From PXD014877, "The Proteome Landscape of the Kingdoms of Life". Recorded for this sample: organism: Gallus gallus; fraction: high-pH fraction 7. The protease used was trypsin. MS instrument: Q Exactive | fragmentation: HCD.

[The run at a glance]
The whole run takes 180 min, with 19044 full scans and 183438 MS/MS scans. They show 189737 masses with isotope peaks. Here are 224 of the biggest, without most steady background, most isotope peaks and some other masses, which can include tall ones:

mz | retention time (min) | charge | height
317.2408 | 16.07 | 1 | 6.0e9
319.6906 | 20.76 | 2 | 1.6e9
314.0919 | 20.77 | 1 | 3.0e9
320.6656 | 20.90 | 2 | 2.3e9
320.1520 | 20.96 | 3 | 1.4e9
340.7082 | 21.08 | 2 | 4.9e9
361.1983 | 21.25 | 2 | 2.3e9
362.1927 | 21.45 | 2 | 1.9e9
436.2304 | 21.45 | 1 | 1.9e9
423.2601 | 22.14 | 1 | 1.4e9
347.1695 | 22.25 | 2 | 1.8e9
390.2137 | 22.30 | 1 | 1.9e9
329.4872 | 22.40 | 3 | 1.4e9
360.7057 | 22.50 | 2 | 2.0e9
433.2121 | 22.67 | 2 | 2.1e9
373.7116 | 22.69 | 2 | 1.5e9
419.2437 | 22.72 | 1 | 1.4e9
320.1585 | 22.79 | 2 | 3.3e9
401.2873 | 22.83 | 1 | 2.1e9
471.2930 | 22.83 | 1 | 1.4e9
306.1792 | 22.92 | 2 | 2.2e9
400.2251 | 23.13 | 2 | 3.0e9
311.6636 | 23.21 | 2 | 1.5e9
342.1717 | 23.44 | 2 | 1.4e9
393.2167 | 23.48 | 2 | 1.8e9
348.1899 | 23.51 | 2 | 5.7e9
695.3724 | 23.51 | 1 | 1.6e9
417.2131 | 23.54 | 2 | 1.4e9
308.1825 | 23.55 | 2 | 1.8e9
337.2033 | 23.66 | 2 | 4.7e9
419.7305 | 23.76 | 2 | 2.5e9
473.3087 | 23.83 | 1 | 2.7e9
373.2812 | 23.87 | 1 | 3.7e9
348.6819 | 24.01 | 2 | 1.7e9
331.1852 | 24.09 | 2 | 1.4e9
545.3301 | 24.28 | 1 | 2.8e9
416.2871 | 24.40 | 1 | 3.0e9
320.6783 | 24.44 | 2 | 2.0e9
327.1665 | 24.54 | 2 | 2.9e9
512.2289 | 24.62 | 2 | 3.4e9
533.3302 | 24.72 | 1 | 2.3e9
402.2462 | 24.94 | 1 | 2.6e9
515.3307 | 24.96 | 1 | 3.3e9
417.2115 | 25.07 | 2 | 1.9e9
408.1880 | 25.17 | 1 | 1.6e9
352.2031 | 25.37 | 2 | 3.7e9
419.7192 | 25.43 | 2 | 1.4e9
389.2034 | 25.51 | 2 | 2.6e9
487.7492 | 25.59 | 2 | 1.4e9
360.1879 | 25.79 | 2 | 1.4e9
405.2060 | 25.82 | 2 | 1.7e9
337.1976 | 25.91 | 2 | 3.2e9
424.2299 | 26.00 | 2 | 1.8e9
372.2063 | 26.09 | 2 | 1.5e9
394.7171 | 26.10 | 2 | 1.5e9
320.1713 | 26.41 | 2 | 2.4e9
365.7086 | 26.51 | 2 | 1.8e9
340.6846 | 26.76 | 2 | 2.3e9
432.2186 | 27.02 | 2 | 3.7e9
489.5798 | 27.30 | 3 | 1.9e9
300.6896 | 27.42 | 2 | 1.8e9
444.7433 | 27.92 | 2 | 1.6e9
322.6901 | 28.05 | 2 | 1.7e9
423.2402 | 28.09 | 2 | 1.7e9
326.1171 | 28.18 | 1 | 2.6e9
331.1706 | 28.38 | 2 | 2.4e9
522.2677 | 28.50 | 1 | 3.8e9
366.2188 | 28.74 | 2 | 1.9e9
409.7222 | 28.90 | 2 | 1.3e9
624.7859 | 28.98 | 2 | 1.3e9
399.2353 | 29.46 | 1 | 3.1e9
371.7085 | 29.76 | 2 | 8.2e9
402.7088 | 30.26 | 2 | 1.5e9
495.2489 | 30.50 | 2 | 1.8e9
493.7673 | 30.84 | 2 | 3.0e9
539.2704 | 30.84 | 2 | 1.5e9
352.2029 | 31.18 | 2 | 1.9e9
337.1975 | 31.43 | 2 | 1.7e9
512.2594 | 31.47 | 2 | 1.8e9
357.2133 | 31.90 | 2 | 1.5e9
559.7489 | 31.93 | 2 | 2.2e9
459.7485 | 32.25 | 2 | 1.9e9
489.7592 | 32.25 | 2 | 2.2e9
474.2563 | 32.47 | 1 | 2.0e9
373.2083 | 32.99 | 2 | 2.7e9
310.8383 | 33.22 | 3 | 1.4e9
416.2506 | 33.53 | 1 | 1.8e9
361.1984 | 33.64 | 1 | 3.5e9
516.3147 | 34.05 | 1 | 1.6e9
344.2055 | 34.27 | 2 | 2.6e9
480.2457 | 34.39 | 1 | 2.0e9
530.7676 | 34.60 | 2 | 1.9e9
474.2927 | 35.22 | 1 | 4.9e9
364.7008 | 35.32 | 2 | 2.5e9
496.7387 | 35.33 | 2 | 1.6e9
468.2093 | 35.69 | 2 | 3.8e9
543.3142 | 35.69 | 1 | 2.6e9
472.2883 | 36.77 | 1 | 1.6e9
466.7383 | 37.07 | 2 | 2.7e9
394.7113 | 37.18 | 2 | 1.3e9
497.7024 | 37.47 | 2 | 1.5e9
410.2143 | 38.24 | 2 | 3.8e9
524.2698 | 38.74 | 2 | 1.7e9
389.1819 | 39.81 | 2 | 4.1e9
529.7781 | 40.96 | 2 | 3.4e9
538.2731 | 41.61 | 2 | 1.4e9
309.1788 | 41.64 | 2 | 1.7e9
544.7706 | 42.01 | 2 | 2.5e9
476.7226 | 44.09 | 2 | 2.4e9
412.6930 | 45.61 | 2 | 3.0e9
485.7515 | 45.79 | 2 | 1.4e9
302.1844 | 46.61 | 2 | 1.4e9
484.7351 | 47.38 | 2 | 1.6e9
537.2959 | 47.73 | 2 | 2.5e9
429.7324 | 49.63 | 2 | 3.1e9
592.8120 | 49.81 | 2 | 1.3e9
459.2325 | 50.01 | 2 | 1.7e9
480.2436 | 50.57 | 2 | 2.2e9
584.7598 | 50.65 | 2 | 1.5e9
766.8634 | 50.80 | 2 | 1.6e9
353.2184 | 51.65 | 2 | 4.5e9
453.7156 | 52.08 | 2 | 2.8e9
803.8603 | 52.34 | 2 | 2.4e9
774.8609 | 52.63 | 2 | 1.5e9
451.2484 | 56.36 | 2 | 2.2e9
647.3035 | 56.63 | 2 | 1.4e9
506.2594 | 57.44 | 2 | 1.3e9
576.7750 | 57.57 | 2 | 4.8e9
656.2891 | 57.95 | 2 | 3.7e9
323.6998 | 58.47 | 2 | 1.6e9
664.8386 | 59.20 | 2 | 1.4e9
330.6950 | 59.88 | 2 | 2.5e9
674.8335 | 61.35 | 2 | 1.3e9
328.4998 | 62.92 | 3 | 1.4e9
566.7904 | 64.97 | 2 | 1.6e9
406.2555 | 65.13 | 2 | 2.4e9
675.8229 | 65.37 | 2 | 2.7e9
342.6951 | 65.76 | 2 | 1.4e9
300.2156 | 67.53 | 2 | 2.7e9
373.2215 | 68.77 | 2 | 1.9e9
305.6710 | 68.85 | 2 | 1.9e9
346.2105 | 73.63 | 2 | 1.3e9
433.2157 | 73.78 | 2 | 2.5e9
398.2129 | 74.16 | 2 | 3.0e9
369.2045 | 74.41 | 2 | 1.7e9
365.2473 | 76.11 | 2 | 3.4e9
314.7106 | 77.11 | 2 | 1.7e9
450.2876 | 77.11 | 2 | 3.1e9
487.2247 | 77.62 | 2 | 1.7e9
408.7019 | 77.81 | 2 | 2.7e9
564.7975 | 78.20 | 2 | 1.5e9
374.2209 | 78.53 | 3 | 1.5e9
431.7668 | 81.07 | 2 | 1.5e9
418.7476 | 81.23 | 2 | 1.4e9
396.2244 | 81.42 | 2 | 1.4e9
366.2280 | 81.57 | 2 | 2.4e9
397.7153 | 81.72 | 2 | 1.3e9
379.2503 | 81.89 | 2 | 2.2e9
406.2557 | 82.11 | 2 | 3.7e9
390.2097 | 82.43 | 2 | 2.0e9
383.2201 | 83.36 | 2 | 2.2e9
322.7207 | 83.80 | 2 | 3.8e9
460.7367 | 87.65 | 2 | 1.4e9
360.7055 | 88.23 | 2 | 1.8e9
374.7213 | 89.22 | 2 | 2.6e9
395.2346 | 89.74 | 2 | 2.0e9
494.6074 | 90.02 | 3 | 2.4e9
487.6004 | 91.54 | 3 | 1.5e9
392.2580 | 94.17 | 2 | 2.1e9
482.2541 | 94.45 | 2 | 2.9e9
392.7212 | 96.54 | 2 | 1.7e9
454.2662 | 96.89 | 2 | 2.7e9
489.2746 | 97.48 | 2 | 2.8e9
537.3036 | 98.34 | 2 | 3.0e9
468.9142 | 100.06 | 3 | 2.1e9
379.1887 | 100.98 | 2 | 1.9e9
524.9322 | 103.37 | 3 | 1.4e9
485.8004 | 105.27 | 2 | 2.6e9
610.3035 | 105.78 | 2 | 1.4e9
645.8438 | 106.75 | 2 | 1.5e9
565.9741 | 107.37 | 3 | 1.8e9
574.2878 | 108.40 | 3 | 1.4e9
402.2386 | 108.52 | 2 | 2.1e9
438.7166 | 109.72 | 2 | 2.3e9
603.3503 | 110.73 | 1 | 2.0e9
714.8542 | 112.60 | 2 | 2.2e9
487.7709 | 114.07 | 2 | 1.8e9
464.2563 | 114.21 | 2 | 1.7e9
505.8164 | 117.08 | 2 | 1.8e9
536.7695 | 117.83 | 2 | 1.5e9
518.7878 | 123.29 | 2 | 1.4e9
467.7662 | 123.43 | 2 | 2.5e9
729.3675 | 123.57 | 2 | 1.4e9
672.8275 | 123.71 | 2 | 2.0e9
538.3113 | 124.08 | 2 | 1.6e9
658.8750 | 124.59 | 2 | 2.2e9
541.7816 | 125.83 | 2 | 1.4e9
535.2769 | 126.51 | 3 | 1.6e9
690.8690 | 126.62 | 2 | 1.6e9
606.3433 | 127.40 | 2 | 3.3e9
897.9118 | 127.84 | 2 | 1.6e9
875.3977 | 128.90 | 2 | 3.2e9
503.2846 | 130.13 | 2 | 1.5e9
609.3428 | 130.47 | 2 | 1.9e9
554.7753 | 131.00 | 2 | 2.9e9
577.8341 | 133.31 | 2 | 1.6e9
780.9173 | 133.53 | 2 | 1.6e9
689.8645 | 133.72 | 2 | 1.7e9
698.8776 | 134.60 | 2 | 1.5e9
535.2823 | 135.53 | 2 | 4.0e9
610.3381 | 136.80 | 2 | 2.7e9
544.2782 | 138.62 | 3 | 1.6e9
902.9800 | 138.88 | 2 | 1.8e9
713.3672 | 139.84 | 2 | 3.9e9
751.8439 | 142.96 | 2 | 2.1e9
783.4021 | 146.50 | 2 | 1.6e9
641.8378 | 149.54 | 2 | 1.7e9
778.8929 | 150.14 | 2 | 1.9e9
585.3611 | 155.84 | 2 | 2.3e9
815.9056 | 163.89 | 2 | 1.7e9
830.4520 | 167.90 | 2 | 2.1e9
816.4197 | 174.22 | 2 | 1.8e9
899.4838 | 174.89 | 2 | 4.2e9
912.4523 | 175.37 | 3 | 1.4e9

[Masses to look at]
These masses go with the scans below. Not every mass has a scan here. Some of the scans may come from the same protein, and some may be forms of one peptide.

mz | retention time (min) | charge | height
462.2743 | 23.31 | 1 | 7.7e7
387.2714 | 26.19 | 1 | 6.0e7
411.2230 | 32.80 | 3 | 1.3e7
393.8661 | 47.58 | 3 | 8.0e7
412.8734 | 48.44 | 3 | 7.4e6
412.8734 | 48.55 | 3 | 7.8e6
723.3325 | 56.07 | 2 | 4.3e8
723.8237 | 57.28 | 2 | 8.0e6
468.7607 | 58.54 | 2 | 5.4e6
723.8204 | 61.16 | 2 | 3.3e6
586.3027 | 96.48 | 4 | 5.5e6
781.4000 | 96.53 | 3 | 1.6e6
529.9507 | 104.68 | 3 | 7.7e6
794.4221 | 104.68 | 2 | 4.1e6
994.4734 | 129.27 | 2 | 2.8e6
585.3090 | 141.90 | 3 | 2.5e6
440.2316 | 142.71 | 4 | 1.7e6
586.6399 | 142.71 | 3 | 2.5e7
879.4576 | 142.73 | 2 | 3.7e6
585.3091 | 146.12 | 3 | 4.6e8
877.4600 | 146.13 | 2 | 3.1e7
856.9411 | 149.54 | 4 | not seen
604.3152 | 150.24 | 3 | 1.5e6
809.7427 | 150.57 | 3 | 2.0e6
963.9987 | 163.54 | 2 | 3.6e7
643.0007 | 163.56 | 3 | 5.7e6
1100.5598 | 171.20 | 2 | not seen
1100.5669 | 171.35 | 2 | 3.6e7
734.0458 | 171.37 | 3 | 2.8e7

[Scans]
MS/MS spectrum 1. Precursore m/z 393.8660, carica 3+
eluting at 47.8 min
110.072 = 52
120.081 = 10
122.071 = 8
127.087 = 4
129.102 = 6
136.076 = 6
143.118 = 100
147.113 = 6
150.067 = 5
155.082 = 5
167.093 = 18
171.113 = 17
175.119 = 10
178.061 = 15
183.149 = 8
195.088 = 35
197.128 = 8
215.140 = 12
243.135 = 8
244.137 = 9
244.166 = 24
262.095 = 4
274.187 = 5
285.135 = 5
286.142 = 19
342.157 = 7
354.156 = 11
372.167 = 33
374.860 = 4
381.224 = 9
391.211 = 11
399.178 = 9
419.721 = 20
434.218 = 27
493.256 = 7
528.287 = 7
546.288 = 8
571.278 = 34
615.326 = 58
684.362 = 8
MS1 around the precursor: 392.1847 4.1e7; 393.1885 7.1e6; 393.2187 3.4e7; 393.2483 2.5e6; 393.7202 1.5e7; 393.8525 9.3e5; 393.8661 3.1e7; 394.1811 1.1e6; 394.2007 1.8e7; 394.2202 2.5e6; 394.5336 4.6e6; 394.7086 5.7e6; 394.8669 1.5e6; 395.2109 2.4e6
Ions assigned:
mz,ion
175.119,y1 +R
274.187,y2 +V
434.218,y3 +C(+57.02)
571.278,y4 +H
286.142,y4++
684.362,y5 +I
391.211,y6++ +P
419.721,y7++ +G
493.256,y8++ +F
374.860,y9+++ +H
195.088,b2 +GH
342.157,b3 +F
399.178,b4 +G
167.093,a2
127.087,int(GP-CO)
155.082,int(GP)
285.135,int(HF)
110.072,Imm-H
120.081,Imm-F
Sequence: GHFGPIHC(+57.02)VR
Probability: 99%
Protein: Serine-threonine kinase receptor-associated protein (STRAP, Q5ZL33)

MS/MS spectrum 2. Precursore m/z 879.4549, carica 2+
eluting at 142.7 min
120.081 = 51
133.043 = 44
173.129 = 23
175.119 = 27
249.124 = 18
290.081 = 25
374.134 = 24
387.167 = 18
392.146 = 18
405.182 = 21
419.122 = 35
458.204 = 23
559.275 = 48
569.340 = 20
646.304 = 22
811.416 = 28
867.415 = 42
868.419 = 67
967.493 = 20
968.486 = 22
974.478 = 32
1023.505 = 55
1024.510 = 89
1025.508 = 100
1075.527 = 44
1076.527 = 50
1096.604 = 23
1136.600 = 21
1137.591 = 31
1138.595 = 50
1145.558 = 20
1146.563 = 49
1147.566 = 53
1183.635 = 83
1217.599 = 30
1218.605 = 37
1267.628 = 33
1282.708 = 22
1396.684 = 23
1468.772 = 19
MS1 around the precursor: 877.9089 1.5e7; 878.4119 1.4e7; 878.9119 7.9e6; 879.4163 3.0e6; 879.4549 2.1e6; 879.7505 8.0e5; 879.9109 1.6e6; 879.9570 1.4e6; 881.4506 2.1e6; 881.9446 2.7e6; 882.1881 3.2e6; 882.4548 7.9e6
Ions assigned:
mz,ion
569.340,y5
1096.604,y10
1183.635,y11 +S
1282.708,y12 +V
1468.772,y14 +DA
405.182,b3 +VW(+3.99)D
387.167,b3-H2O
458.204,b4-H2O
Sequence: VW(+3.99)DAVSGDELITLAHK
Probability: 40%
Protein: Serine-threonine kinase receptor-associated protein (STRAP, Q5ZL33), if the peptide is right

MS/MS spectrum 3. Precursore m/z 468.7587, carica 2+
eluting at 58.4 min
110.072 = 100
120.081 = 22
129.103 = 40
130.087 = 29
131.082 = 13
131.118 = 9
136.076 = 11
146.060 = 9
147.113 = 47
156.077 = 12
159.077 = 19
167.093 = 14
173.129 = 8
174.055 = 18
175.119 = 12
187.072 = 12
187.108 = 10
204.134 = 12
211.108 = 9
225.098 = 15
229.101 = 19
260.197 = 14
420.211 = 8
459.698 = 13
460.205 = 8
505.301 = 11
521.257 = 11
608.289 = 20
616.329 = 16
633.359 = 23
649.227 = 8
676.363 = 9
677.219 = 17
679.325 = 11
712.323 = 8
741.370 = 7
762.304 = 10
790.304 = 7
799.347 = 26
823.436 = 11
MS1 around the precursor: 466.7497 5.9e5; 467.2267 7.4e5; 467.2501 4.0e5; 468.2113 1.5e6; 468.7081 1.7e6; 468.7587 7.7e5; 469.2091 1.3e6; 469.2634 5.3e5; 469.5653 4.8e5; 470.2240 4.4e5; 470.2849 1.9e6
Ions assigned:
mz,ion
147.113,y1 +K
204.134,y2 +G
505.301,y5 +TTV
633.359,y6 +Q
823.436,y7 +W(+3.99)
129.103,y1-H2O
130.087,y1-NH3
187.108,y2-NH3
616.329,y6-NH3
Sequence: LW(+3.99)QTTVGK
Probability: 90%
Protein: Serine-threonine kinase receptor-associated protein (STRAP, Q5ZL33)

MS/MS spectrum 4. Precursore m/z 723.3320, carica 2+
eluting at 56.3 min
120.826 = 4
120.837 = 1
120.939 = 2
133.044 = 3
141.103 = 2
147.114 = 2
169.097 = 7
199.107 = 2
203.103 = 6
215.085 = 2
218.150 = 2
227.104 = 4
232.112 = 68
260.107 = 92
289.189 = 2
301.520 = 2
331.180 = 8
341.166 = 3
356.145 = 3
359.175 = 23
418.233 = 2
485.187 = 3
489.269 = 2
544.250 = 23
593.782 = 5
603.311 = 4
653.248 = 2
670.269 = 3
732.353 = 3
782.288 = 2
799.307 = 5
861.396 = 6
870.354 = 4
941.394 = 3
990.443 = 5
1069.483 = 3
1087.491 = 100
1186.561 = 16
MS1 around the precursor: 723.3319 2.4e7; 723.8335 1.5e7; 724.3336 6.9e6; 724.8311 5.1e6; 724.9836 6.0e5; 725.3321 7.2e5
Ions assigned:
mz,ion
147.114,y1 +K
218.150,y2 +A
289.189,y3 +A
418.233,y4 +E
489.269,y5 +A
603.311,y6 +N
732.353,y7 +E
861.396,y8 +E
990.443,y9 +E
1087.491,y10 +P
544.250,y10++
1186.561,y11 +V
593.782,y11++
260.107,b2 +C(+57.02)V
359.175,b3 +V
1069.483,y10-H2O
341.166,b3-H2O
133.044,a1
232.112,a2
331.180,a3
199.107,int(PE-CO)
227.104,int(PE)
356.145,int(PEE)
485.187,int(PEEE)
670.269,int(PEEENA)
Sequence: C(+57.02)VVPEEENAEAAK
Probability: 99%
Protein: Serine-threonine kinase receptor-associated protein (STRAP, Q5ZL33)

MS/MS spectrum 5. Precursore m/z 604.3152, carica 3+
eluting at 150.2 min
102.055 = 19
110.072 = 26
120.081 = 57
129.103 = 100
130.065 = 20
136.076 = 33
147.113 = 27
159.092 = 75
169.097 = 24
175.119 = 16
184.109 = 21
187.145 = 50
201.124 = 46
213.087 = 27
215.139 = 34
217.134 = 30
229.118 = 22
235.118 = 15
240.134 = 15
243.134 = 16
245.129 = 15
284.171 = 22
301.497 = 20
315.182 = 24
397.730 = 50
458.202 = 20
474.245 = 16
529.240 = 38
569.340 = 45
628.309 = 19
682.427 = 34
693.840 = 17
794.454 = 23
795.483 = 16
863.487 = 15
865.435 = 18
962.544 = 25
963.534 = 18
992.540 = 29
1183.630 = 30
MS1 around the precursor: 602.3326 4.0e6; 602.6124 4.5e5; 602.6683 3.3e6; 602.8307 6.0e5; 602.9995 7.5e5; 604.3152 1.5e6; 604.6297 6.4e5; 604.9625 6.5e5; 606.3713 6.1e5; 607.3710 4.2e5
Ions assigned:
mz,ion
147.113,y1 +K
284.171,y2 +H
569.340,y5 +TLA
682.427,y6 +I
1183.630,y11
458.202,b3 +(+57.02)-VWD
529.240,b4 +A
628.309,b5 +V
129.103,a1
315.182,a2
102.055,Imm-E
110.072,Imm-H
159.092,Imm-W
Sequence: (+57.02)-VWDAVSGDELITLAHK
Probability: 40%
Protein: Serine-threonine kinase receptor-associated protein (STRAP, Q5ZL33), if the peptide is right

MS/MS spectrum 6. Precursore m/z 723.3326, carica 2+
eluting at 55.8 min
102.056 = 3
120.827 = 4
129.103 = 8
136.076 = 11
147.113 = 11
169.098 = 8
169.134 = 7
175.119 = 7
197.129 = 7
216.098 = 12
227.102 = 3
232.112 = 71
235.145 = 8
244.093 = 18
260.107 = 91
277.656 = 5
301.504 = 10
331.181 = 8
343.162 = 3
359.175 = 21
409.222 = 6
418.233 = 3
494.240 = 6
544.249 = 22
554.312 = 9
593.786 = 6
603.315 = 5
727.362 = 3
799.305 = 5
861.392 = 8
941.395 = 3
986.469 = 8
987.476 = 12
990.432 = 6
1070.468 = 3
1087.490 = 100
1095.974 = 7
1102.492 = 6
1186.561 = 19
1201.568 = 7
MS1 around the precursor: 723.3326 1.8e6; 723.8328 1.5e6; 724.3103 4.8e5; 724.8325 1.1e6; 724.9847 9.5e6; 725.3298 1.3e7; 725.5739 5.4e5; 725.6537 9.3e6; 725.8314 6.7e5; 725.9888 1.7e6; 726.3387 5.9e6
The same precursor as scan 4. Recurring here: scan 4's y4, y6, y8, y9, y10, y10++, y11 and y11++.
Ions assigned:
mz,ion
147.113,y1 +K
418.233,y4 +EAA
603.315,y6 +NA
861.392,y8 +EE
990.432,y9 +E
1087.490,y10 +P
544.249,y10++
1186.561,y11 +V
593.786,y11++
260.107,b2 +C(+57.02)V
359.175,b3 +V
129.103,y1-H2O
1070.468,y10-NH3
232.112,a2
331.181,a3
169.134,int(VP-CO)
197.129,int(VP)
216.098,int(EN-CO)
227.102,int(PE)
244.093,int(EN)
343.162,int(AEAA)
102.056,Imm-E
Sequence: C(+57.02)VVPEEENAEAAK
Probability: 99%
Protein: Serine-threonine kinase receptor-associated protein (STRAP, Q5ZL33)

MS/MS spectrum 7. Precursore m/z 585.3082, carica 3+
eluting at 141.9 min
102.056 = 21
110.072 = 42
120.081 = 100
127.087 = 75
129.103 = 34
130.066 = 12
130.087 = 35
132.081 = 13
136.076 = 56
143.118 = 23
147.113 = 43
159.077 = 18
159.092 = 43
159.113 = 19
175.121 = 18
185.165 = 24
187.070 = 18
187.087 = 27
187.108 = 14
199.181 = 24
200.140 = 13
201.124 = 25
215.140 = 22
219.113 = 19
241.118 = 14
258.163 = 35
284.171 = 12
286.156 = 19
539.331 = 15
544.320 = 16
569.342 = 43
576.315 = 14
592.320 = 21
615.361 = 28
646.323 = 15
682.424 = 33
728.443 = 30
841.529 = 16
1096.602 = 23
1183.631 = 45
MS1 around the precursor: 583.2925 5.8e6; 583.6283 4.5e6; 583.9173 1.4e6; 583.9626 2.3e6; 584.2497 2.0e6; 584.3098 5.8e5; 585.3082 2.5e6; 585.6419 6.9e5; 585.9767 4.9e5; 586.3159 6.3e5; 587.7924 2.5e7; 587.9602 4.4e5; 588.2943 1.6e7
Ions assigned:
mz,ion
147.113,y1 +K
284.171,y2 +H
569.342,y5 +TLA
682.424,y6 +I
1096.602,y10
1183.631,y11 +S
592.320,y11++
286.156,b2 +VW
129.103,y1-H2O
130.087,y1-NH3
258.163,a2
102.056,Imm-E
110.072,Imm-H
159.092,Imm-W
Sequence: VWDAVSGDELITLAHK
Probability: 90%
Protein: Serine-threonine kinase receptor-associated protein (STRAP, Q5ZL33)

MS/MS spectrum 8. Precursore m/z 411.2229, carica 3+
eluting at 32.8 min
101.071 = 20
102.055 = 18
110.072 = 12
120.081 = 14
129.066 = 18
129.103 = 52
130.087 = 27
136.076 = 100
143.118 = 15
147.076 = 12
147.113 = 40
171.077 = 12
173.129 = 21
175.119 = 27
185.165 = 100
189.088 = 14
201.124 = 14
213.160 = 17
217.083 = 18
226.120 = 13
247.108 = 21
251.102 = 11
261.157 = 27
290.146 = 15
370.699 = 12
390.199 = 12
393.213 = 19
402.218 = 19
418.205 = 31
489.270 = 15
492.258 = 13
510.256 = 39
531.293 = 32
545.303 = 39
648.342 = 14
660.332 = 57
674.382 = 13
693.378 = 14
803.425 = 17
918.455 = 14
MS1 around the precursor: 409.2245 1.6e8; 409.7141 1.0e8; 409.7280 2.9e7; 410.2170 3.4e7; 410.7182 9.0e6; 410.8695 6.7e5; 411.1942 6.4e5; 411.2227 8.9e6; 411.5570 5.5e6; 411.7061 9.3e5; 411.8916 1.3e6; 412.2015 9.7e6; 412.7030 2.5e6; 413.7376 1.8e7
Ions assigned: no ion series assigned
Sequence: no peptide assigned

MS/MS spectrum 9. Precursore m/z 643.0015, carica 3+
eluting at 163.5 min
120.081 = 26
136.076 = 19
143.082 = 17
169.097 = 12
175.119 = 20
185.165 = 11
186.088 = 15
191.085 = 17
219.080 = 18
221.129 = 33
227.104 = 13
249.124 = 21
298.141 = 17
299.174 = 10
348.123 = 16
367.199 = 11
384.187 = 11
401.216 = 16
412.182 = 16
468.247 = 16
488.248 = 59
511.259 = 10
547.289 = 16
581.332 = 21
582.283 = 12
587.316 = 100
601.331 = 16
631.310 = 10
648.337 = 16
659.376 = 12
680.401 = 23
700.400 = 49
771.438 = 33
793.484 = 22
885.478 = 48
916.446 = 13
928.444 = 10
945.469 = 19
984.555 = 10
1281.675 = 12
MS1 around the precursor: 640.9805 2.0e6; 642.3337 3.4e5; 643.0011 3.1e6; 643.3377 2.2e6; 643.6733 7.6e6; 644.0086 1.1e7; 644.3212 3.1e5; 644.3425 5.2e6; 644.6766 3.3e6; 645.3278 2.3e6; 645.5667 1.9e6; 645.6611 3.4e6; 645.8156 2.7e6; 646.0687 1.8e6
Ions assigned:
mz,ion
367.199,y3 +YGK
468.247,y4 +T
581.332,y5 +I
680.401,y6 +V
793.484,y7 +L
659.376,y12++
219.080,b2 +SM
348.123,b3 +E
700.400,y13-NH3++
191.085,a2
299.174,int(GQI)
412.182,int(PEGQ)
136.076,Imm-Y
Sequence: SMEYVPEGQILVITYGK
Probability: 99%
Protein: Serine-threonine kinase receptor-associated protein (STRAP, Q5ZL33)

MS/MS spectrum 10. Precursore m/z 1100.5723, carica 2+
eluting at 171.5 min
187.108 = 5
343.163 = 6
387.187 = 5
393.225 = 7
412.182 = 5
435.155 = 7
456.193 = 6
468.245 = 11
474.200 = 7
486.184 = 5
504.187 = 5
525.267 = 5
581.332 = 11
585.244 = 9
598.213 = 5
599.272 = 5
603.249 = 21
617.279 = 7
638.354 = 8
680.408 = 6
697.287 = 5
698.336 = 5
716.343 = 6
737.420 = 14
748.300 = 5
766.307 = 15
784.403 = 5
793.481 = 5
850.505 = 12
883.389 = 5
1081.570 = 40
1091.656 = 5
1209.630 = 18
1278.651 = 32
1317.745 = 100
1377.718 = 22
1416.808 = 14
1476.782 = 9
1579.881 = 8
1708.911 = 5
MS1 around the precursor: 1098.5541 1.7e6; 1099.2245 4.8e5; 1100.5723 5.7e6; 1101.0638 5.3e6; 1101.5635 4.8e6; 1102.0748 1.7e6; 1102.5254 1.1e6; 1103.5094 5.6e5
Relative to scan 9, this peptide measures about 273.15 Da heavier. Recurring here: that scan's y4, y5, y6 and y7.
Ions assigned:
mz,ion
468.245,y4
581.332,y5 +I
680.408,y6 +V
793.481,y7 +L
1091.656,y10 +GQI
1317.745,y12 +PE
1416.808,y13 +V
1579.881,y14 +Y
1708.911,y15 +E
187.108,b2 +SV
883.389,b8
343.163,b4-H2O
474.200,b5-H2O
603.249,b6-H2O
766.307,b7-H2O
412.182,int(PEGQ)
435.155,int(SSME)
525.267,int(PEGQI)
638.354,int(PEGQIL)
Sequence: SVSSMEYVPEGQILVITYGK
Probability: 90%
Protein: Serine-threonine kinase receptor-associated protein (STRAP, Q5ZL33)

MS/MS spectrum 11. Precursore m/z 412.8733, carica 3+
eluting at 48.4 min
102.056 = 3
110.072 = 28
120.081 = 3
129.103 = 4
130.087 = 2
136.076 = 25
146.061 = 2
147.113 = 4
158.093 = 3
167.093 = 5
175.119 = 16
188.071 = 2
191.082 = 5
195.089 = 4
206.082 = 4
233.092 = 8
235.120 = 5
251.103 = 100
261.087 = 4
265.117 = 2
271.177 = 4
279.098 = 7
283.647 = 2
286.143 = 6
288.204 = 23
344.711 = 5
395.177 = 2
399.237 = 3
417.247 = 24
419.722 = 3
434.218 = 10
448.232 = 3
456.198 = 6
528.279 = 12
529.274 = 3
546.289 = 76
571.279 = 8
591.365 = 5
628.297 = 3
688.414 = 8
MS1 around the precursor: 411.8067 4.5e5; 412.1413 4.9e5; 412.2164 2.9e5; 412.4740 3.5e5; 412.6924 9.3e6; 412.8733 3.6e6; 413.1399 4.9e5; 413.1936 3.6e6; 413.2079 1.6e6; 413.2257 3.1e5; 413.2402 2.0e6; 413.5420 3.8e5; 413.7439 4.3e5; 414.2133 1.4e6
Ions assigned:
mz,ion
175.119,y1 +R
434.218,y3 +C(+57.02)V
571.279,y4 +H
286.143,y4++
419.722,y7++ +GPI
456.198,b4
158.093,y1-NH3
110.072,Imm-H
120.081,Imm-F
Sequence: (+57.02)-GHFGPIHC(+57.02)VR
Probability: 35%
Runners-up: GH(+57.02)FGPIHC(+57.02)VR - 25%
The site of the modification is ambiguous.
Protein: Serine-threonine kinase receptor-associated protein (STRAP, Q5ZL33), if the peptide is right

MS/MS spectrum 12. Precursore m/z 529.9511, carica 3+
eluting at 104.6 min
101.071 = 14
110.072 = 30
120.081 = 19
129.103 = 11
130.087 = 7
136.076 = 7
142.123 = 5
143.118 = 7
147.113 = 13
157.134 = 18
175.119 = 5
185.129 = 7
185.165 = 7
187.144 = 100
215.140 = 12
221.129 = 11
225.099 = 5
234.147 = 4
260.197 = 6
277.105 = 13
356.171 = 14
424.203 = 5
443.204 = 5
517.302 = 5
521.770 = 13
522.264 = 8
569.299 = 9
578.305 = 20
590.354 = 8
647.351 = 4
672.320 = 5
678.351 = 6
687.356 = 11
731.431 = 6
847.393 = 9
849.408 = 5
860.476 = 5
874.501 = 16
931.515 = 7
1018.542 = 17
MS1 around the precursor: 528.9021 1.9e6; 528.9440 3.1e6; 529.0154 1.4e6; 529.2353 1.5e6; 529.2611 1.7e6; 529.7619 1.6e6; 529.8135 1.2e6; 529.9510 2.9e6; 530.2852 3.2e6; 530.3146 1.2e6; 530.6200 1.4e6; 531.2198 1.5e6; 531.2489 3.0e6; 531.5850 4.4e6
Ions assigned:
mz,ion
147.113,y1 +K
260.197,y2 +I
517.302,y4 +EQ
731.431,y6 +TL
860.476,y7 +E
931.515,y8 +A
1018.542,y9 +S
578.305,y10++ +H
687.356,y12++ +AF
215.140,b2 +TI
129.103,y1-H2O
130.087,y1-NH3
569.299,y10-H2O++
678.351,y12-H2O++
187.144,a2
157.134,int(IA-CO)
185.129,int(IA)
225.099,int(HS)
356.171,int(AFH)
443.204,int(AFHS)
101.071,Imm-Q
110.072,Imm-H
120.081,Imm-F
Sequence: TIAFHSAETLEQIK
Probability: 99%
Protein: Serine-threonine kinase receptor-associated protein (STRAP, Q5ZL33)

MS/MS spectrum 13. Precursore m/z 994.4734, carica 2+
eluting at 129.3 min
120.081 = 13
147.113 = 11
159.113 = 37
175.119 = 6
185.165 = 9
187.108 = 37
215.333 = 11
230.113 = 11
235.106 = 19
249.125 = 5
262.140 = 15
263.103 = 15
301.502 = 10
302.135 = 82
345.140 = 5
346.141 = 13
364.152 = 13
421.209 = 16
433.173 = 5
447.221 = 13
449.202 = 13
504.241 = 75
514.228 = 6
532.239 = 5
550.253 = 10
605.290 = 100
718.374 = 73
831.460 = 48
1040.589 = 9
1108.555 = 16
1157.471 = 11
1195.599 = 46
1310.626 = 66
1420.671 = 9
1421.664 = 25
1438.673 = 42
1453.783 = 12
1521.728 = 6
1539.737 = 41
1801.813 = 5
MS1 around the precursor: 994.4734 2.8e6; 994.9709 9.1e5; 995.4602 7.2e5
Ions assigned:
mz,ion
147.113,y1 +K
262.140,y2 +D
447.221,y4 +GQ
504.241,y5 +G
605.290,y6 +T
718.374,y7 +L
831.460,y8 +L
1108.555,y10 +NY
1195.599,y11 +S
1310.626,y12 +D
1438.673,y13 +Q
1539.737,y14 +T
1801.813,y16 +DF
187.108,b2 +SV
302.135,b3 +D
449.202,b4 +F
550.253,b5 +T
1157.471,b10
1420.671,y13-H2O
1421.664,y13-NH3
1521.728,y14-H2O
532.239,b5-H2O
159.113,a2
421.209,a4
230.113,int(TQ)
235.106,int(DF-CO)
249.125,int(FT)
263.103,int(DF)
345.140,int(TQD)
346.141,int(DFT-H2O)
364.152,int(DFT)
120.081,Imm-F
Sequence: SVDFTQDSNYLLTGGQDK
Probability: 90%
Protein: Serine-threonine kinase receptor-associated protein (STRAP, Q5ZL33)

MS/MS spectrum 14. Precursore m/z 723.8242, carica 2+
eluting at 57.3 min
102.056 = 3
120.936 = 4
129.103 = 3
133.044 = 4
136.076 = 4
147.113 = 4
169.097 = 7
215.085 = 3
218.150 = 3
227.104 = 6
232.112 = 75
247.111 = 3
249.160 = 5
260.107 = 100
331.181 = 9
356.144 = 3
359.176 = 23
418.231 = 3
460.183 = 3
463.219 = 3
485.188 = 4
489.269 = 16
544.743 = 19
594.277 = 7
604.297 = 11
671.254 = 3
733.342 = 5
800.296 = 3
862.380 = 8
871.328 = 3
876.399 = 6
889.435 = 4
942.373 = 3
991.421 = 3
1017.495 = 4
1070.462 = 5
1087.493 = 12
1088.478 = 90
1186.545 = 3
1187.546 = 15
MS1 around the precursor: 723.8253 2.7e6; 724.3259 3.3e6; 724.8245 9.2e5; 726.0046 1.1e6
Compared with scan 6, the neutral mass is about 0.98 Da heavier. The peaks in common include scan 6's b2, b3, y1 and y4. Moved by the same mass, divided by the ion's charge: that scan's y6 to 604.297, y8 to 862.380, y9 to 991.421, y10 to 1088.478, y10++ to 544.743.
Ions assigned:
mz,ion
147.113,y1 +K
218.150,y2 +A
418.231,y4 +EA
489.269,y5 +A
604.297,y6 +N(+0.98)
733.342,y7 +E
862.380,y8 +E
991.421,y9 +E
1088.478,y10 +P
544.743,y10++
1187.546,y11 +V
594.277,y11++
260.107,b2 +C(+57.02)V
359.176,b3 +V
129.103,y1-H2O
1070.462,y10-H2O
133.044,a1
232.112,a2
331.181,a3
227.104,int(PE)
356.144,int(PEE)
485.188,int(PEEE)
671.254,int(PEEEN(+0.98)A)
102.056,Imm-E
Sequence: C(+57.02)VVPEEEN(+0.98)AEAAK
Probability: 99%
Protein: Serine-threonine kinase receptor-associated protein (STRAP, Q5ZL33)

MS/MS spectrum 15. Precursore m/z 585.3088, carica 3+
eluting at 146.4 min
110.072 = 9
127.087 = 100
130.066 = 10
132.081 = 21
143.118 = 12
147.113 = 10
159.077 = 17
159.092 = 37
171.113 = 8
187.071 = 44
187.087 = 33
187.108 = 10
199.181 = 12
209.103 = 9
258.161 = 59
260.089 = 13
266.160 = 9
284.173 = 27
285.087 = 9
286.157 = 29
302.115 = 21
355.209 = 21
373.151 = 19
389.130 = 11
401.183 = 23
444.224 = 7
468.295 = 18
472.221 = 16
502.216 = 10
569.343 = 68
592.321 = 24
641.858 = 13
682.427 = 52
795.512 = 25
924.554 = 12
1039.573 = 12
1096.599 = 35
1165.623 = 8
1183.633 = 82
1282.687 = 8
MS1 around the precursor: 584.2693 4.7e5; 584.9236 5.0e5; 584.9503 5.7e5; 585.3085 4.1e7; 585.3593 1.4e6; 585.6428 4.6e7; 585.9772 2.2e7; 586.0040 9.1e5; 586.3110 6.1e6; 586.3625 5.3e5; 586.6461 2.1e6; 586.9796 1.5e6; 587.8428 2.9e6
The same precursor as scan 7, but 5 min later. Recurring here: scan 7's b2, y1, y2, y5, y6, y10, y11 and y11++.
Ions assigned:
mz,ion
147.113,y1 +K
284.173,y2 +H
355.209,y3 +A
468.295,y4 +L
569.343,y5 +T
682.427,y6 +I
795.512,y7 +L
924.554,y8 +E
1039.573,y9 +D
1096.599,y10 +G
1183.633,y11 +S
592.321,y11++
641.858,y12++ +V
286.157,b2 +VW
401.183,b3 +D
472.221,b4 +A
266.160,y2-H2O
1165.623,y11-H2O
258.161,a2
444.224,a4
143.118,int(AV-CO)
159.077,int(DA-CO)
171.113,int(AV)
187.071,int(DA)
187.108,int(VS)
209.103,int(AH)
260.089,int(SGD)
302.115,int(WD)
373.151,int(WDA)
389.130,int(SGDE)
110.072,Imm-H
159.092,Imm-W
Sequence: VWDAVSGDELITLAHK
Probability: 99%
Protein: Serine-threonine kinase receptor-associated protein (STRAP, Q5ZL33)

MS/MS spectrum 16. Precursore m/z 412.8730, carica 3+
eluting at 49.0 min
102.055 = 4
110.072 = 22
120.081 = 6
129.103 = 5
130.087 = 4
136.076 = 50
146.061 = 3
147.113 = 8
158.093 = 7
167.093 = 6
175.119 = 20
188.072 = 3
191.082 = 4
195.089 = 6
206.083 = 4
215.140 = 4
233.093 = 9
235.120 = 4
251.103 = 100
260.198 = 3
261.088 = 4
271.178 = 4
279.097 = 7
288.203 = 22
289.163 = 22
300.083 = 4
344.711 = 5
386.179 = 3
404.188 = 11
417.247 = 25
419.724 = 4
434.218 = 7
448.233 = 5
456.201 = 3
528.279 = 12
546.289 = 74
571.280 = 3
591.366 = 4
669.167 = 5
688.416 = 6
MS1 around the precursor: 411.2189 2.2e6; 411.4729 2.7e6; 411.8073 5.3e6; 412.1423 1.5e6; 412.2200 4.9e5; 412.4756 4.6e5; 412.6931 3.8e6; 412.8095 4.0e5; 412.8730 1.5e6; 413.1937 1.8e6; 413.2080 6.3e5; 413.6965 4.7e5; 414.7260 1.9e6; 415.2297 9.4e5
Ions assigned:
mz,ion
175.119,y1 +R
434.218,y3 +C(+57.02)V
419.724,y6++ +PIH(+57.02)
448.233,y7++ +G
195.089,b2 +GH
158.093,y1-NH3
167.093,a2
110.072,Imm-H
120.081,Imm-F
Sequence: GHFGPIH(+57.02)C(+57.02)VR
Probability: 25%
Runners-up: GH(+57.02)FGPIHC(+57.02)VR - 10%; (+57.02)-GHFGPIHC(+57.02)VR - 5%
The site of the modification is ambiguous.
Protein: Serine-threonine kinase receptor-associated protein (STRAP, Q5ZL33), if the peptide is right

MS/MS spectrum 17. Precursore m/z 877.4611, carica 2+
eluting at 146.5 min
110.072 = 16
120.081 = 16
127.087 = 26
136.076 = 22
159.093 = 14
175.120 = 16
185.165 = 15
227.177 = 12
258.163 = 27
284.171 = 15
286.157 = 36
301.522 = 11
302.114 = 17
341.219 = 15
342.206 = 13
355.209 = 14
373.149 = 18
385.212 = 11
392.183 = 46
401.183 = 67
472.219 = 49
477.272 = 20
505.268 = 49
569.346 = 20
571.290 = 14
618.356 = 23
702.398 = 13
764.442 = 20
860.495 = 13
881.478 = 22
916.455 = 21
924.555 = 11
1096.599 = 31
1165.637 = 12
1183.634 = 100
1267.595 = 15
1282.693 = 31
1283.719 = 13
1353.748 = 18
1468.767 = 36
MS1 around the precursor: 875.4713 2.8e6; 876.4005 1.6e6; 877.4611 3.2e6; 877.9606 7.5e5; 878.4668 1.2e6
Same neutral mass as scan 15, in a different charge state and at about the same time. Recurring here: scan 15's b3, b4, y2, y3, y5, y8, y10 and y11.
Ions assigned:
mz,ion
284.171,y2 +HK
355.209,y3 +A
569.346,y5 +TL
924.555,y8 +ELI
1096.599,y10 +GD
1183.634,y11 +S
1282.693,y12 +V
1353.748,y13 +A
1468.767,y14 +D
286.157,b2 +VW
401.183,b3 +D
472.219,b4 +A
571.290,b5 +V
1165.637,y11-H2O
258.163,a2
227.177,int(LI)
302.114,int(WD)
373.149,int(WDA)
110.072,Imm-H
159.093,Imm-W
Sequence: VWDAVSGDELITLAHK
Probability: 99%
Protein: Serine-threonine kinase receptor-associated protein (STRAP, Q5ZL33)

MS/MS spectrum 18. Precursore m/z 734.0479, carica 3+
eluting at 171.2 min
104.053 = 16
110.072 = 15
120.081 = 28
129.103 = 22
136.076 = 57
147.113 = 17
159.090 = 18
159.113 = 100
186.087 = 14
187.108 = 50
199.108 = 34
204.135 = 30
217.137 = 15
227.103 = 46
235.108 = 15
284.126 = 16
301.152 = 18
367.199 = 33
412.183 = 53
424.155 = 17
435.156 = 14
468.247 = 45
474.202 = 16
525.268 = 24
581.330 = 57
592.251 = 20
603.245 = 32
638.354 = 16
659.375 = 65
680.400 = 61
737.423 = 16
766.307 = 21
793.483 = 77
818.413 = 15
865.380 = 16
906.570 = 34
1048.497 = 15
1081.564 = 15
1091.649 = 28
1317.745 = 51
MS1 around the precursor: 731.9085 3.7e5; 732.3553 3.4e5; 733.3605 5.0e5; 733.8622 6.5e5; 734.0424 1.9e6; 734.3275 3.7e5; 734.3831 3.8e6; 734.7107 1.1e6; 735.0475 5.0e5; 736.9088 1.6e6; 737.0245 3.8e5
The same neutral mass as scan 10, at another charge and at about the same time. Recurring here: scan 10's b2, y4, y5, y6, y7, y10 and y12.
Ions assigned:
mz,ion
147.113,y1 +K
204.135,y2 +G
367.199,y3 +Y
468.247,y4 +T
581.330,y5 +I
680.400,y6 +V
793.483,y7 +L
906.570,y8 +I
1091.649,y10 +GQ
1317.745,y12 +PE
659.375,y12++
187.108,b2 +SV
129.103,y1-H2O
474.202,b5-H2O
603.245,b6-H2O
766.307,b7-H2O
865.380,b8-H2O
159.113,a2
186.087,int(GQ)
199.108,int(PE-CO)
227.103,int(PE)
284.126,int(PEG)
412.183,int(PEGQ)
424.155,int(MEY)
435.156,int(SSME)
525.268,int(PEGQI)
638.354,int(PEGQIL)
104.053,Imm-M
136.076,Imm-Y
Sequence: SVSSMEYVPEGQILVITYGK
Probability: 99%
Protein: Serine-threonine kinase receptor-associated protein (STRAP, Q5ZL33)

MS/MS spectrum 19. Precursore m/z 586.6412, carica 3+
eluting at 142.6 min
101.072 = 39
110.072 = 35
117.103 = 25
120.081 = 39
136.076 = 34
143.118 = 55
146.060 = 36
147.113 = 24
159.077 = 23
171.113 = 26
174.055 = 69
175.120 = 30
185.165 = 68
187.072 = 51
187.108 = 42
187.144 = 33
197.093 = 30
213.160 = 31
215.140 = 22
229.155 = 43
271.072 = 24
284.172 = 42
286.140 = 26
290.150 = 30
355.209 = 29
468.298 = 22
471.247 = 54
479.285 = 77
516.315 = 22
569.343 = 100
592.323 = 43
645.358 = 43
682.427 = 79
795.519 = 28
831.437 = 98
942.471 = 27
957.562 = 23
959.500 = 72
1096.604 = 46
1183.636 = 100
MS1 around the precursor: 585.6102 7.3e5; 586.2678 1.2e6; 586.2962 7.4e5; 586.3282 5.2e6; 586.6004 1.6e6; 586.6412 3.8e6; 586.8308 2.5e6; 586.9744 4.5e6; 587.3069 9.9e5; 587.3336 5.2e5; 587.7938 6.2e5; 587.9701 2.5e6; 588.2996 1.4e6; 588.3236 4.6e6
Relative to scan 17, the neutral mass is about 3.99 Da heavier. Shared peaks include that scan's y2, y3, y5, y10 and y11. Moved by the same mass: that scan's b2 to 290.150.
Ions assigned:
mz,ion
147.113,y1 +K
284.172,y2 +H
355.209,y3 +A
468.298,y4 +L
569.343,y5 +T
682.427,y6 +I
795.519,y7 +L
1096.604,y10 +GDE
1183.636,y11 +S
592.323,y11++
290.150,b2 +VW(+3.99)
286.140,int(DAV)
471.247,int(DELI)
110.072,Imm-H
Sequence: VW(+3.99)DAVSGDELITLAHK
Probability: 85%
Protein: Serine-threonine kinase receptor-associated protein (STRAP, Q5ZL33)

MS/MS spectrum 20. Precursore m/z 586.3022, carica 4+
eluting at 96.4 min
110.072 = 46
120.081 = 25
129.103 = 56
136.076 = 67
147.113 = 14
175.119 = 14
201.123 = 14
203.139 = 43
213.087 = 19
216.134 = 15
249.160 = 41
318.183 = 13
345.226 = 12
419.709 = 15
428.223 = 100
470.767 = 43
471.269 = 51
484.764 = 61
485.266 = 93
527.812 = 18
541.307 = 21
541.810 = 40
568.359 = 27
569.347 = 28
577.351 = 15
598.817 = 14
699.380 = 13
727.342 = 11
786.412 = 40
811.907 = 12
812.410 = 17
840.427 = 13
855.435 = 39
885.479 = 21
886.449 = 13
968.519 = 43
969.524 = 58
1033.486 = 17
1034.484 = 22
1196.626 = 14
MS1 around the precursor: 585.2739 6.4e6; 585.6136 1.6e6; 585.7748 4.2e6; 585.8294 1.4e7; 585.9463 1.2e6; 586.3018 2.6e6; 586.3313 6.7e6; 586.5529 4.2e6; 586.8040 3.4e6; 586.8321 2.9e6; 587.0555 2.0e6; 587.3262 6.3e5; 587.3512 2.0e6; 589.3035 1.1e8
Ions assigned:
mz,ion
147.113,y1 +K
699.380,y7
786.412,y8 +S
885.479,y9 +V
1196.626,y12 +PDV
598.817,y12++
811.907,y16++
129.103,y1-H2O
1033.486,b20-NH3++
249.160,a2
110.072,Imm-H
136.076,Imm-Y
812.410,y16++ 13C
Sequence: IYDLSKPEAEPDVVSGHTSGIK
Probability: 90%
Protein: Serine-threonine kinase receptor-associated protein (STRAP, Q5ZL33)

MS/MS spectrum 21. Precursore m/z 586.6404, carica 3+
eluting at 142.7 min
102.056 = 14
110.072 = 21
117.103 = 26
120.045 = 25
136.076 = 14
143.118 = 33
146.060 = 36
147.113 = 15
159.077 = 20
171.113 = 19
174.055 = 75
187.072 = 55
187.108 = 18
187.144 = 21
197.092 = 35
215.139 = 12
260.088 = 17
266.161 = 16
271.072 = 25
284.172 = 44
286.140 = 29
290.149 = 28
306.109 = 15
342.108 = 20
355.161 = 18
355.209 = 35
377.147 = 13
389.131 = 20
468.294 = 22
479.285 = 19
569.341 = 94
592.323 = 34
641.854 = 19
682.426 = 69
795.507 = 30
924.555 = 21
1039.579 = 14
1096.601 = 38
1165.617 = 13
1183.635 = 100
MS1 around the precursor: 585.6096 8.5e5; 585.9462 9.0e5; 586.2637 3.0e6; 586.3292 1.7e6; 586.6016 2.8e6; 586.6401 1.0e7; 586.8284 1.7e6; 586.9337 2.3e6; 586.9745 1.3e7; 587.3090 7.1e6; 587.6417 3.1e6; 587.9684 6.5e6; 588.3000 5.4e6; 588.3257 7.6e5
The same precursor as scan 19 and at about the same time. Shared peaks include scan 19's y3, y4, y5, y6, y7, y10, y11 and y11++.
Ions assigned:
mz,ion
147.113,y1 +K
284.172,y2 +H
355.209,y3 +A
468.294,y4 +L
569.341,y5 +T
682.426,y6 +I
795.507,y7 +L
924.555,y8 +E
1039.579,y9 +D
1096.601,y10 +G
1183.635,y11 +S
592.323,y11++
641.854,y12++ +V
290.149,b2 +VW(+3.99)
266.161,y2-H2O
1165.617,y11-H2O
143.118,int(AV-CO)
159.077,int(DA-CO)
171.113,int(AV)
187.072,int(DA)
187.108,int(VS)
187.144,int(IT-CO)
215.139,int(IT)
260.088,int(SGD)
286.140,int(DAV)
306.109,int(W(+3.99)D)
377.147,int(W(+3.99)DA)
389.131,int(SGDE)
102.056,Imm-E
110.072,Imm-H
Sequence: VW(+3.99)DAVSGDELITLAHK
Probability: 85%
Protein: Serine-threonine kinase receptor-associated protein (STRAP, Q5ZL33)

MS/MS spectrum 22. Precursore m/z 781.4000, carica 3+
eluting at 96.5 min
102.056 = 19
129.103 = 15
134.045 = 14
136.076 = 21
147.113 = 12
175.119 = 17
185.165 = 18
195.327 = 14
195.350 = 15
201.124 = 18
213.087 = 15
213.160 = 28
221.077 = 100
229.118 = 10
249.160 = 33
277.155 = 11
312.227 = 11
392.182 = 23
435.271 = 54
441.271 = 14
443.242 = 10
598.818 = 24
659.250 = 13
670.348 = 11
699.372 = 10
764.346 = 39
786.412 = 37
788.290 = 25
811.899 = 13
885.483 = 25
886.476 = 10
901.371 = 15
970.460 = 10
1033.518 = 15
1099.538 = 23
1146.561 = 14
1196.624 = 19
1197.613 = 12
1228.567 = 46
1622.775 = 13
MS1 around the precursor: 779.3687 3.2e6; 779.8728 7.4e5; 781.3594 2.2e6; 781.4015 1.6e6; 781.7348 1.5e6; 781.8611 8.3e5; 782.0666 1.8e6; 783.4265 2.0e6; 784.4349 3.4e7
Same neutral mass as scan 20, in a different charge state and at about the same time. The peaks in common include scan 20's y1, y7, y8, y9, y12, y12++ and y16++.
Ions assigned:
mz,ion
147.113,y1 +K
699.372,y7
786.412,y8 +S
885.483,y9 +V
443.242,y9++
1196.624,y12 +PDV
598.818,y12++
1622.775,y16
811.899,y16++
1033.518,y20++
277.155,b2 +IY
392.182,b3 +D
1146.561,b10
129.103,y1-H2O
249.160,a2
102.056,Imm-E
136.076,Imm-Y
Sequence: IYDLSKPEAEPDVVSGHTSGIK
Probability: 90%
Protein: Serine-threonine kinase receptor-associated protein (STRAP, Q5ZL33)

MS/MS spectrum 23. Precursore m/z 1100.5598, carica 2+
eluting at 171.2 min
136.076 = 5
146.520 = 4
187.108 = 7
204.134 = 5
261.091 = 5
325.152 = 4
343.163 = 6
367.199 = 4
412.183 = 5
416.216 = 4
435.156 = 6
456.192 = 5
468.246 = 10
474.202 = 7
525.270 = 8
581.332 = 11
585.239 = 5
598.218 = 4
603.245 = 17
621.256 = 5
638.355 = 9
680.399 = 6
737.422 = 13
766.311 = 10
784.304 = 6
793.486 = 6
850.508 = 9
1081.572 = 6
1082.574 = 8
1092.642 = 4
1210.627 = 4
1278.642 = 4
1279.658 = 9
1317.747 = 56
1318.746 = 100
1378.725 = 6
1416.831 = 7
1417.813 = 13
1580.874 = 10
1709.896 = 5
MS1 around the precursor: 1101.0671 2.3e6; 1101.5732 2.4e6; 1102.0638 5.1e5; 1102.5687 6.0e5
Same neutral mass as scan 18, in a different charge state and at about the same time. Shared peaks include that scan's b2, y2, y3, y4, y5, y6, y7 and y12.
Ions assigned:
mz,ion
204.134,y2 +GK
367.199,y3 +Y
468.246,y4 +T
581.332,y5 +I
680.399,y6 +V
793.486,y7 +L
1317.747,y12
187.108,b2 +SV
621.256,b6
343.163,b4-H2O
474.202,b5-H2O
603.245,b6-H2O
766.311,b7-H2O
412.183,int(PEGQ)
435.156,int(SSME)
525.270,int(PEGQI)
638.355,int(PEGQIL)
136.076,Imm-Y
Sequence: SVSSMEYVPEGQILVITYGK
Probability: 99%
Protein: Serine-threonine kinase receptor-associated protein (STRAP, Q5ZL33)

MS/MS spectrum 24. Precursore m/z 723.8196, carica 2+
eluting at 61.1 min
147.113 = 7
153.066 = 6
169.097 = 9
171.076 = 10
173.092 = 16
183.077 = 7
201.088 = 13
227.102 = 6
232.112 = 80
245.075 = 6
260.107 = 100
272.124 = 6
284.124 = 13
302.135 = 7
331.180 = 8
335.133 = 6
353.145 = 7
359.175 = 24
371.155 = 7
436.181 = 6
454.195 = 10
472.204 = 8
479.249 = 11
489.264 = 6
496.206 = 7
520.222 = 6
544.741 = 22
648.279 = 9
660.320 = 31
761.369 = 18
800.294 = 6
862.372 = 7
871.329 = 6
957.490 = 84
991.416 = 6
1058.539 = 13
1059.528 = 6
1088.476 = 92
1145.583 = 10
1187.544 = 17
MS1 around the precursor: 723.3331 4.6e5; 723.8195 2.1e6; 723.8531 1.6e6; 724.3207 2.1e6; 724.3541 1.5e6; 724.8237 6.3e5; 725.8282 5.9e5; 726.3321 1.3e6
Same precursor as scan 14, but 4 min later. The peaks in common include scan 14's b3, y1, y5, y8, y9, y10, y10++ and y11.
Ions assigned:
mz,ion
147.113,y1 +K
489.264,y5
862.372,y8 +EEN(+0.98)
991.416,y9 +E
1088.476,y10 +P
544.741,y10++
1187.544,y11 +V
260.107,b2 +C(+57.02)V
359.175,b3 +V
232.112,a2
331.180,a3
173.092,int(AE-CO)
183.077,int(AE-H2O)
201.088,int(AE)
227.102,int(PE)
245.075,int(EN(+0.98))
272.124,int(AEA)
Sequence: C(+57.02)VVPEEEN(+0.98)AEAAK
Probability: 85%
Protein: Serine-threonine kinase receptor-associated protein (STRAP, Q5ZL33)

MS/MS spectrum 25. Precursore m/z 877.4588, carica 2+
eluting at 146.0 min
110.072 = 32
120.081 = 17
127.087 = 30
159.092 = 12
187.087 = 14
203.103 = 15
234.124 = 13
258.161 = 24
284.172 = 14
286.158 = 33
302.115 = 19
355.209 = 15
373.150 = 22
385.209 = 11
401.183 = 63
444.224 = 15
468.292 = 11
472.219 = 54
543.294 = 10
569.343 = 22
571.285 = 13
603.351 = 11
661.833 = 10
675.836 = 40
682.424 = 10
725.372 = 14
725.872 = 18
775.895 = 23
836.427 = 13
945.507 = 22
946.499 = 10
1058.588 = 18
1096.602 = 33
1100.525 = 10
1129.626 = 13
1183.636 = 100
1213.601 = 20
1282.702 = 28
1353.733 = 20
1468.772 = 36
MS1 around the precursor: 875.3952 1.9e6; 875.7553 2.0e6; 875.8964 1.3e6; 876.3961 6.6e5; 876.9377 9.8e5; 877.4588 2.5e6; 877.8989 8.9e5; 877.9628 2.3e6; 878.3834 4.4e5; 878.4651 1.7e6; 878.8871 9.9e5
The same neutral mass as scan 7, in a different charge state, but 4 min later. Shared peaks include scan 7's b2, y2, y5, y6, y10 and y11.
Ions assigned:
mz,ion
284.172,y2 +HK
355.209,y3 +A
468.292,y4 +L
569.343,y5 +T
682.424,y6 +I
1096.602,y10
1183.636,y11 +S
1282.702,y12 +V
1353.733,y13 +A
1468.772,y14 +D
286.158,b2 +VW
401.183,b3 +D
472.219,b4 +A
571.285,b5 +V
725.872,y14-H2O++
258.161,a2
444.224,a4
543.294,a5
302.115,int(WD)
373.150,int(WDA)
110.072,Imm-H
159.092,Imm-W
Sequence: VWDAVSGDELITLAHK
Probability: 99%
Protein: Serine-threonine kinase receptor-associated protein (STRAP, Q5ZL33)

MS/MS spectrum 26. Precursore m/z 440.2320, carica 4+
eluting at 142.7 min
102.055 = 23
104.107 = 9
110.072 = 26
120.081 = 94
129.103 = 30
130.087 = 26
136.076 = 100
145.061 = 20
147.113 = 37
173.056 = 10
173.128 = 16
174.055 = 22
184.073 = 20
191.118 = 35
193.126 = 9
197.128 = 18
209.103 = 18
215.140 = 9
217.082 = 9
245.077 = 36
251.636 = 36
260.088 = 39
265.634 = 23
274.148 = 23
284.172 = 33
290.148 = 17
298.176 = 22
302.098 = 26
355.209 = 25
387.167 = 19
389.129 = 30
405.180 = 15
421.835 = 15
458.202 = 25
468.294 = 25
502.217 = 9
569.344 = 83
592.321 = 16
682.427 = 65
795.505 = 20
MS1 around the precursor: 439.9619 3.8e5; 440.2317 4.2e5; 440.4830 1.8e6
Same neutral mass as scan 21, in a different charge state and at about the same time. Shared peaks include that scan's y1, y2, y3, y4, y5, y6, y7 and y11++.
Ions assigned:
mz,ion
147.113,y1 +K
284.172,y2 +H
355.209,y3 +A
468.294,y4 +L
569.344,y5 +T
682.427,y6 +I
795.505,y7 +L
592.321,y11++
290.148,b2 +VW(+3.99)
405.180,b3 +D
129.103,y1-H2O
130.087,y1-NH3
387.167,b3-H2O
458.202,b4-H2O
260.088,int(SGD)
302.098,int(GDE)
389.129,int(SGDE)
102.055,Imm-E
110.072,Imm-H
Sequence: VW(+3.99)DAVSGDELITLAHK
Probability: 85%
Protein: Serine-threonine kinase receptor-associated protein (STRAP, Q5ZL33)

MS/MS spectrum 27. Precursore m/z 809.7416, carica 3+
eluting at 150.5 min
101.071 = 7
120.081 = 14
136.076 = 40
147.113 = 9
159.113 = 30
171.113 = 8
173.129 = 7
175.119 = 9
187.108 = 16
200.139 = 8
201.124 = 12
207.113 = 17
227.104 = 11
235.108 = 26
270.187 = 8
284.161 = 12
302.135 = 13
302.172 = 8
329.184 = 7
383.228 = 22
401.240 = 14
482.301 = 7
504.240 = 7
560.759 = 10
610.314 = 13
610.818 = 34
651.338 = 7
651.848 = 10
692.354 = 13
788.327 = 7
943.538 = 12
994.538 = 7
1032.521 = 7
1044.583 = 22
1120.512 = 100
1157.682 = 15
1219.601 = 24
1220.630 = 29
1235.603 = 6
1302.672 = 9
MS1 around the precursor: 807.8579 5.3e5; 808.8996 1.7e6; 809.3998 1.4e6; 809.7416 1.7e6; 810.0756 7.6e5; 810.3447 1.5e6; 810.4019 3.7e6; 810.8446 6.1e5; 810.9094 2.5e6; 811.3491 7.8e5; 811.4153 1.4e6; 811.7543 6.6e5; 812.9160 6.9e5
Ions assigned:
mz,ion
175.119,y1 +R
943.538,y8
1044.583,y9 +T
187.108,b2 +SV
302.135,b3 +D
159.113,a2
329.184,int(LTGG)
101.071,Imm-Q
120.081,Imm-F
136.076,Imm-Y
Sequence: SVDFTQDSNYLLTGGQDK(+57.02)LLR
Probability: 40%
Protein: Serine-threonine kinase receptor-associated protein (STRAP, Q5ZL33), if the peptide is right

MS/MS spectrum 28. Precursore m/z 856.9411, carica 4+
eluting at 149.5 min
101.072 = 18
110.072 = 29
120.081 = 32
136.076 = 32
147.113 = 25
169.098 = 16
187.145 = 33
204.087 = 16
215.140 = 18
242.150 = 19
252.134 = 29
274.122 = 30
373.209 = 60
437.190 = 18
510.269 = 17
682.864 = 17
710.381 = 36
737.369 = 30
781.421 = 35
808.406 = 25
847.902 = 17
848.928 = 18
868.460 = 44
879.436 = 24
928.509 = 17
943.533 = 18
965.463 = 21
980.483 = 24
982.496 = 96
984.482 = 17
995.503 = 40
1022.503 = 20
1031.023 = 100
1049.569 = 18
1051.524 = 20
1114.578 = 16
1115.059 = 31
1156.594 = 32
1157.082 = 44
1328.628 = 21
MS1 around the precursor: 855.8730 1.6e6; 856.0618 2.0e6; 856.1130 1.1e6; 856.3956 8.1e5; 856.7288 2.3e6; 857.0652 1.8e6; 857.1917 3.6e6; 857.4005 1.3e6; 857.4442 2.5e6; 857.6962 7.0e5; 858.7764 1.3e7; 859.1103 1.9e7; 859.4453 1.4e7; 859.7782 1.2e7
Ions assigned:
mz,ion
147.113,y1 +K
373.209,y3 +PE
510.269,y4 +H
710.381,y6 +SL
781.421,y7 +A
868.460,y8 +S
982.496,y9 +N
682.864,y13++
215.140,b2 +TI
995.503,b17++
1031.023,b18++ +A
1115.059,b20++ +PA
965.463,y9-NH3
848.928,b15-NH3++
1022.503,b18-NH3++
1156.594,b21-H2O++
1157.082,b21-NH3++
187.145,a2
169.098,int(AP)
242.150,int(QI)
101.072,Imm-Q
110.072,Imm-H
120.081,Imm-F
Sequence: TIAFHSAETLEQIK(+57.02)SFEAPATINSASLHPEK
Probability: 15%
Runners-up: TIAFH(+57.02)SAETLEQIKSFEAPATINSASLHPEK - 10%
The site of the modification is ambiguous.
Protein: Serine-threonine kinase receptor-associated protein (STRAP, Q5ZL33), if the peptide is right

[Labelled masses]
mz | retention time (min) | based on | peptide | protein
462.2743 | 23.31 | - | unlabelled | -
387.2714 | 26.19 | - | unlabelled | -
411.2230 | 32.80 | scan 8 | unlabelled | -
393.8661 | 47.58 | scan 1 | GHFGPIHC(+57.02)VR | STRAP
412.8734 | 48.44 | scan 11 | (+57.02)-GHFGPIHC(+57.02)VR (only a guess) | STRAP, if the peptide is right
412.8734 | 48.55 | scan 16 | GHFGPIH(+57.02)C(+57.02)VR (only a guess) | STRAP, if the peptide is right
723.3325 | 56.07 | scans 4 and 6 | C(+57.02)VVPEEENAEAAK | STRAP
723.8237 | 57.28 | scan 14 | C(+57.02)VVPEEEN(+0.98)AEAAK | STRAP
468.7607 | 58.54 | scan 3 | LW(+3.99)QTTVGK | STRAP
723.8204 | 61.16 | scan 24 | C(+57.02)VVPEEEN(+0.98)AEAAK | STRAP
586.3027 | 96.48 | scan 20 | IYDLSKPEAEPDVVSGHTSGIK | STRAP
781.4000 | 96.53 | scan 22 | IYDLSKPEAEPDVVSGHTSGIK | STRAP
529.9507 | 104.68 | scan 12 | TIAFHSAETLEQIK | STRAP
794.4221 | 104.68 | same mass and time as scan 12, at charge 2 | TIAFHSAETLEQIK | STRAP
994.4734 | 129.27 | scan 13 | SVDFTQDSNYLLTGGQDK | STRAP
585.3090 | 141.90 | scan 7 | VWDAVSGDELITLAHK | STRAP
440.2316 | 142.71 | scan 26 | VW(+3.99)DAVSGDELITLAHK | STRAP
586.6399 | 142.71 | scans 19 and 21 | VW(+3.99)DAVSGDELITLAHK | STRAP
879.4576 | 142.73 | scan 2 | VW(+3.99)DAVSGDELITLAHK (only a guess) | STRAP, if the peptide is right
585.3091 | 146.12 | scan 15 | VWDAVSGDELITLAHK | STRAP
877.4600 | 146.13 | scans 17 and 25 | VWDAVSGDELITLAHK | STRAP
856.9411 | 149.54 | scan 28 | TIAFHSAETLEQIK(+57.02)SFEAPATINSASLHPEK (only a guess) | STRAP, if the peptide is right
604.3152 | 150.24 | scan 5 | (+57.02)-VWDAVSGDELITLAHK (only a guess) | STRAP, if the peptide is right
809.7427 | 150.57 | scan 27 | SVDFTQDSNYLLTGGQDK(+57.02)LLR (only a guess) | STRAP, if the peptide is right
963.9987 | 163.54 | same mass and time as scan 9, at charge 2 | SMEYVPEGQILVITYGK | STRAP
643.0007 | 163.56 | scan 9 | SMEYVPEGQILVITYGK | STRAP
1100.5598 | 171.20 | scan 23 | SVSSMEYVPEGQILVITYGK | STRAP
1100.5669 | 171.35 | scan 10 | SVSSMEYVPEGQILVITYGK | STRAP
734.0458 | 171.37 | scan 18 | SVSSMEYVPEGQILVITYGK | STRAP

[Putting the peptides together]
- Scans 1, 3, 4, 6, 7, 9, 10, 12, 13, 14, 15, 17, 18, 19, 20, 21, 22, 23, 24, 25 and 26: 9 peptides of Serine-threonine kinase receptor-associated protein (STRAP, Q5ZL33). These scans cover residues 85-100, 105-122, 126-147, 185-218, 263-272, 291-298 and 305-317 of its 350 residues. Scans 2, 5, 11, 16, 27 and 28 may belong here too.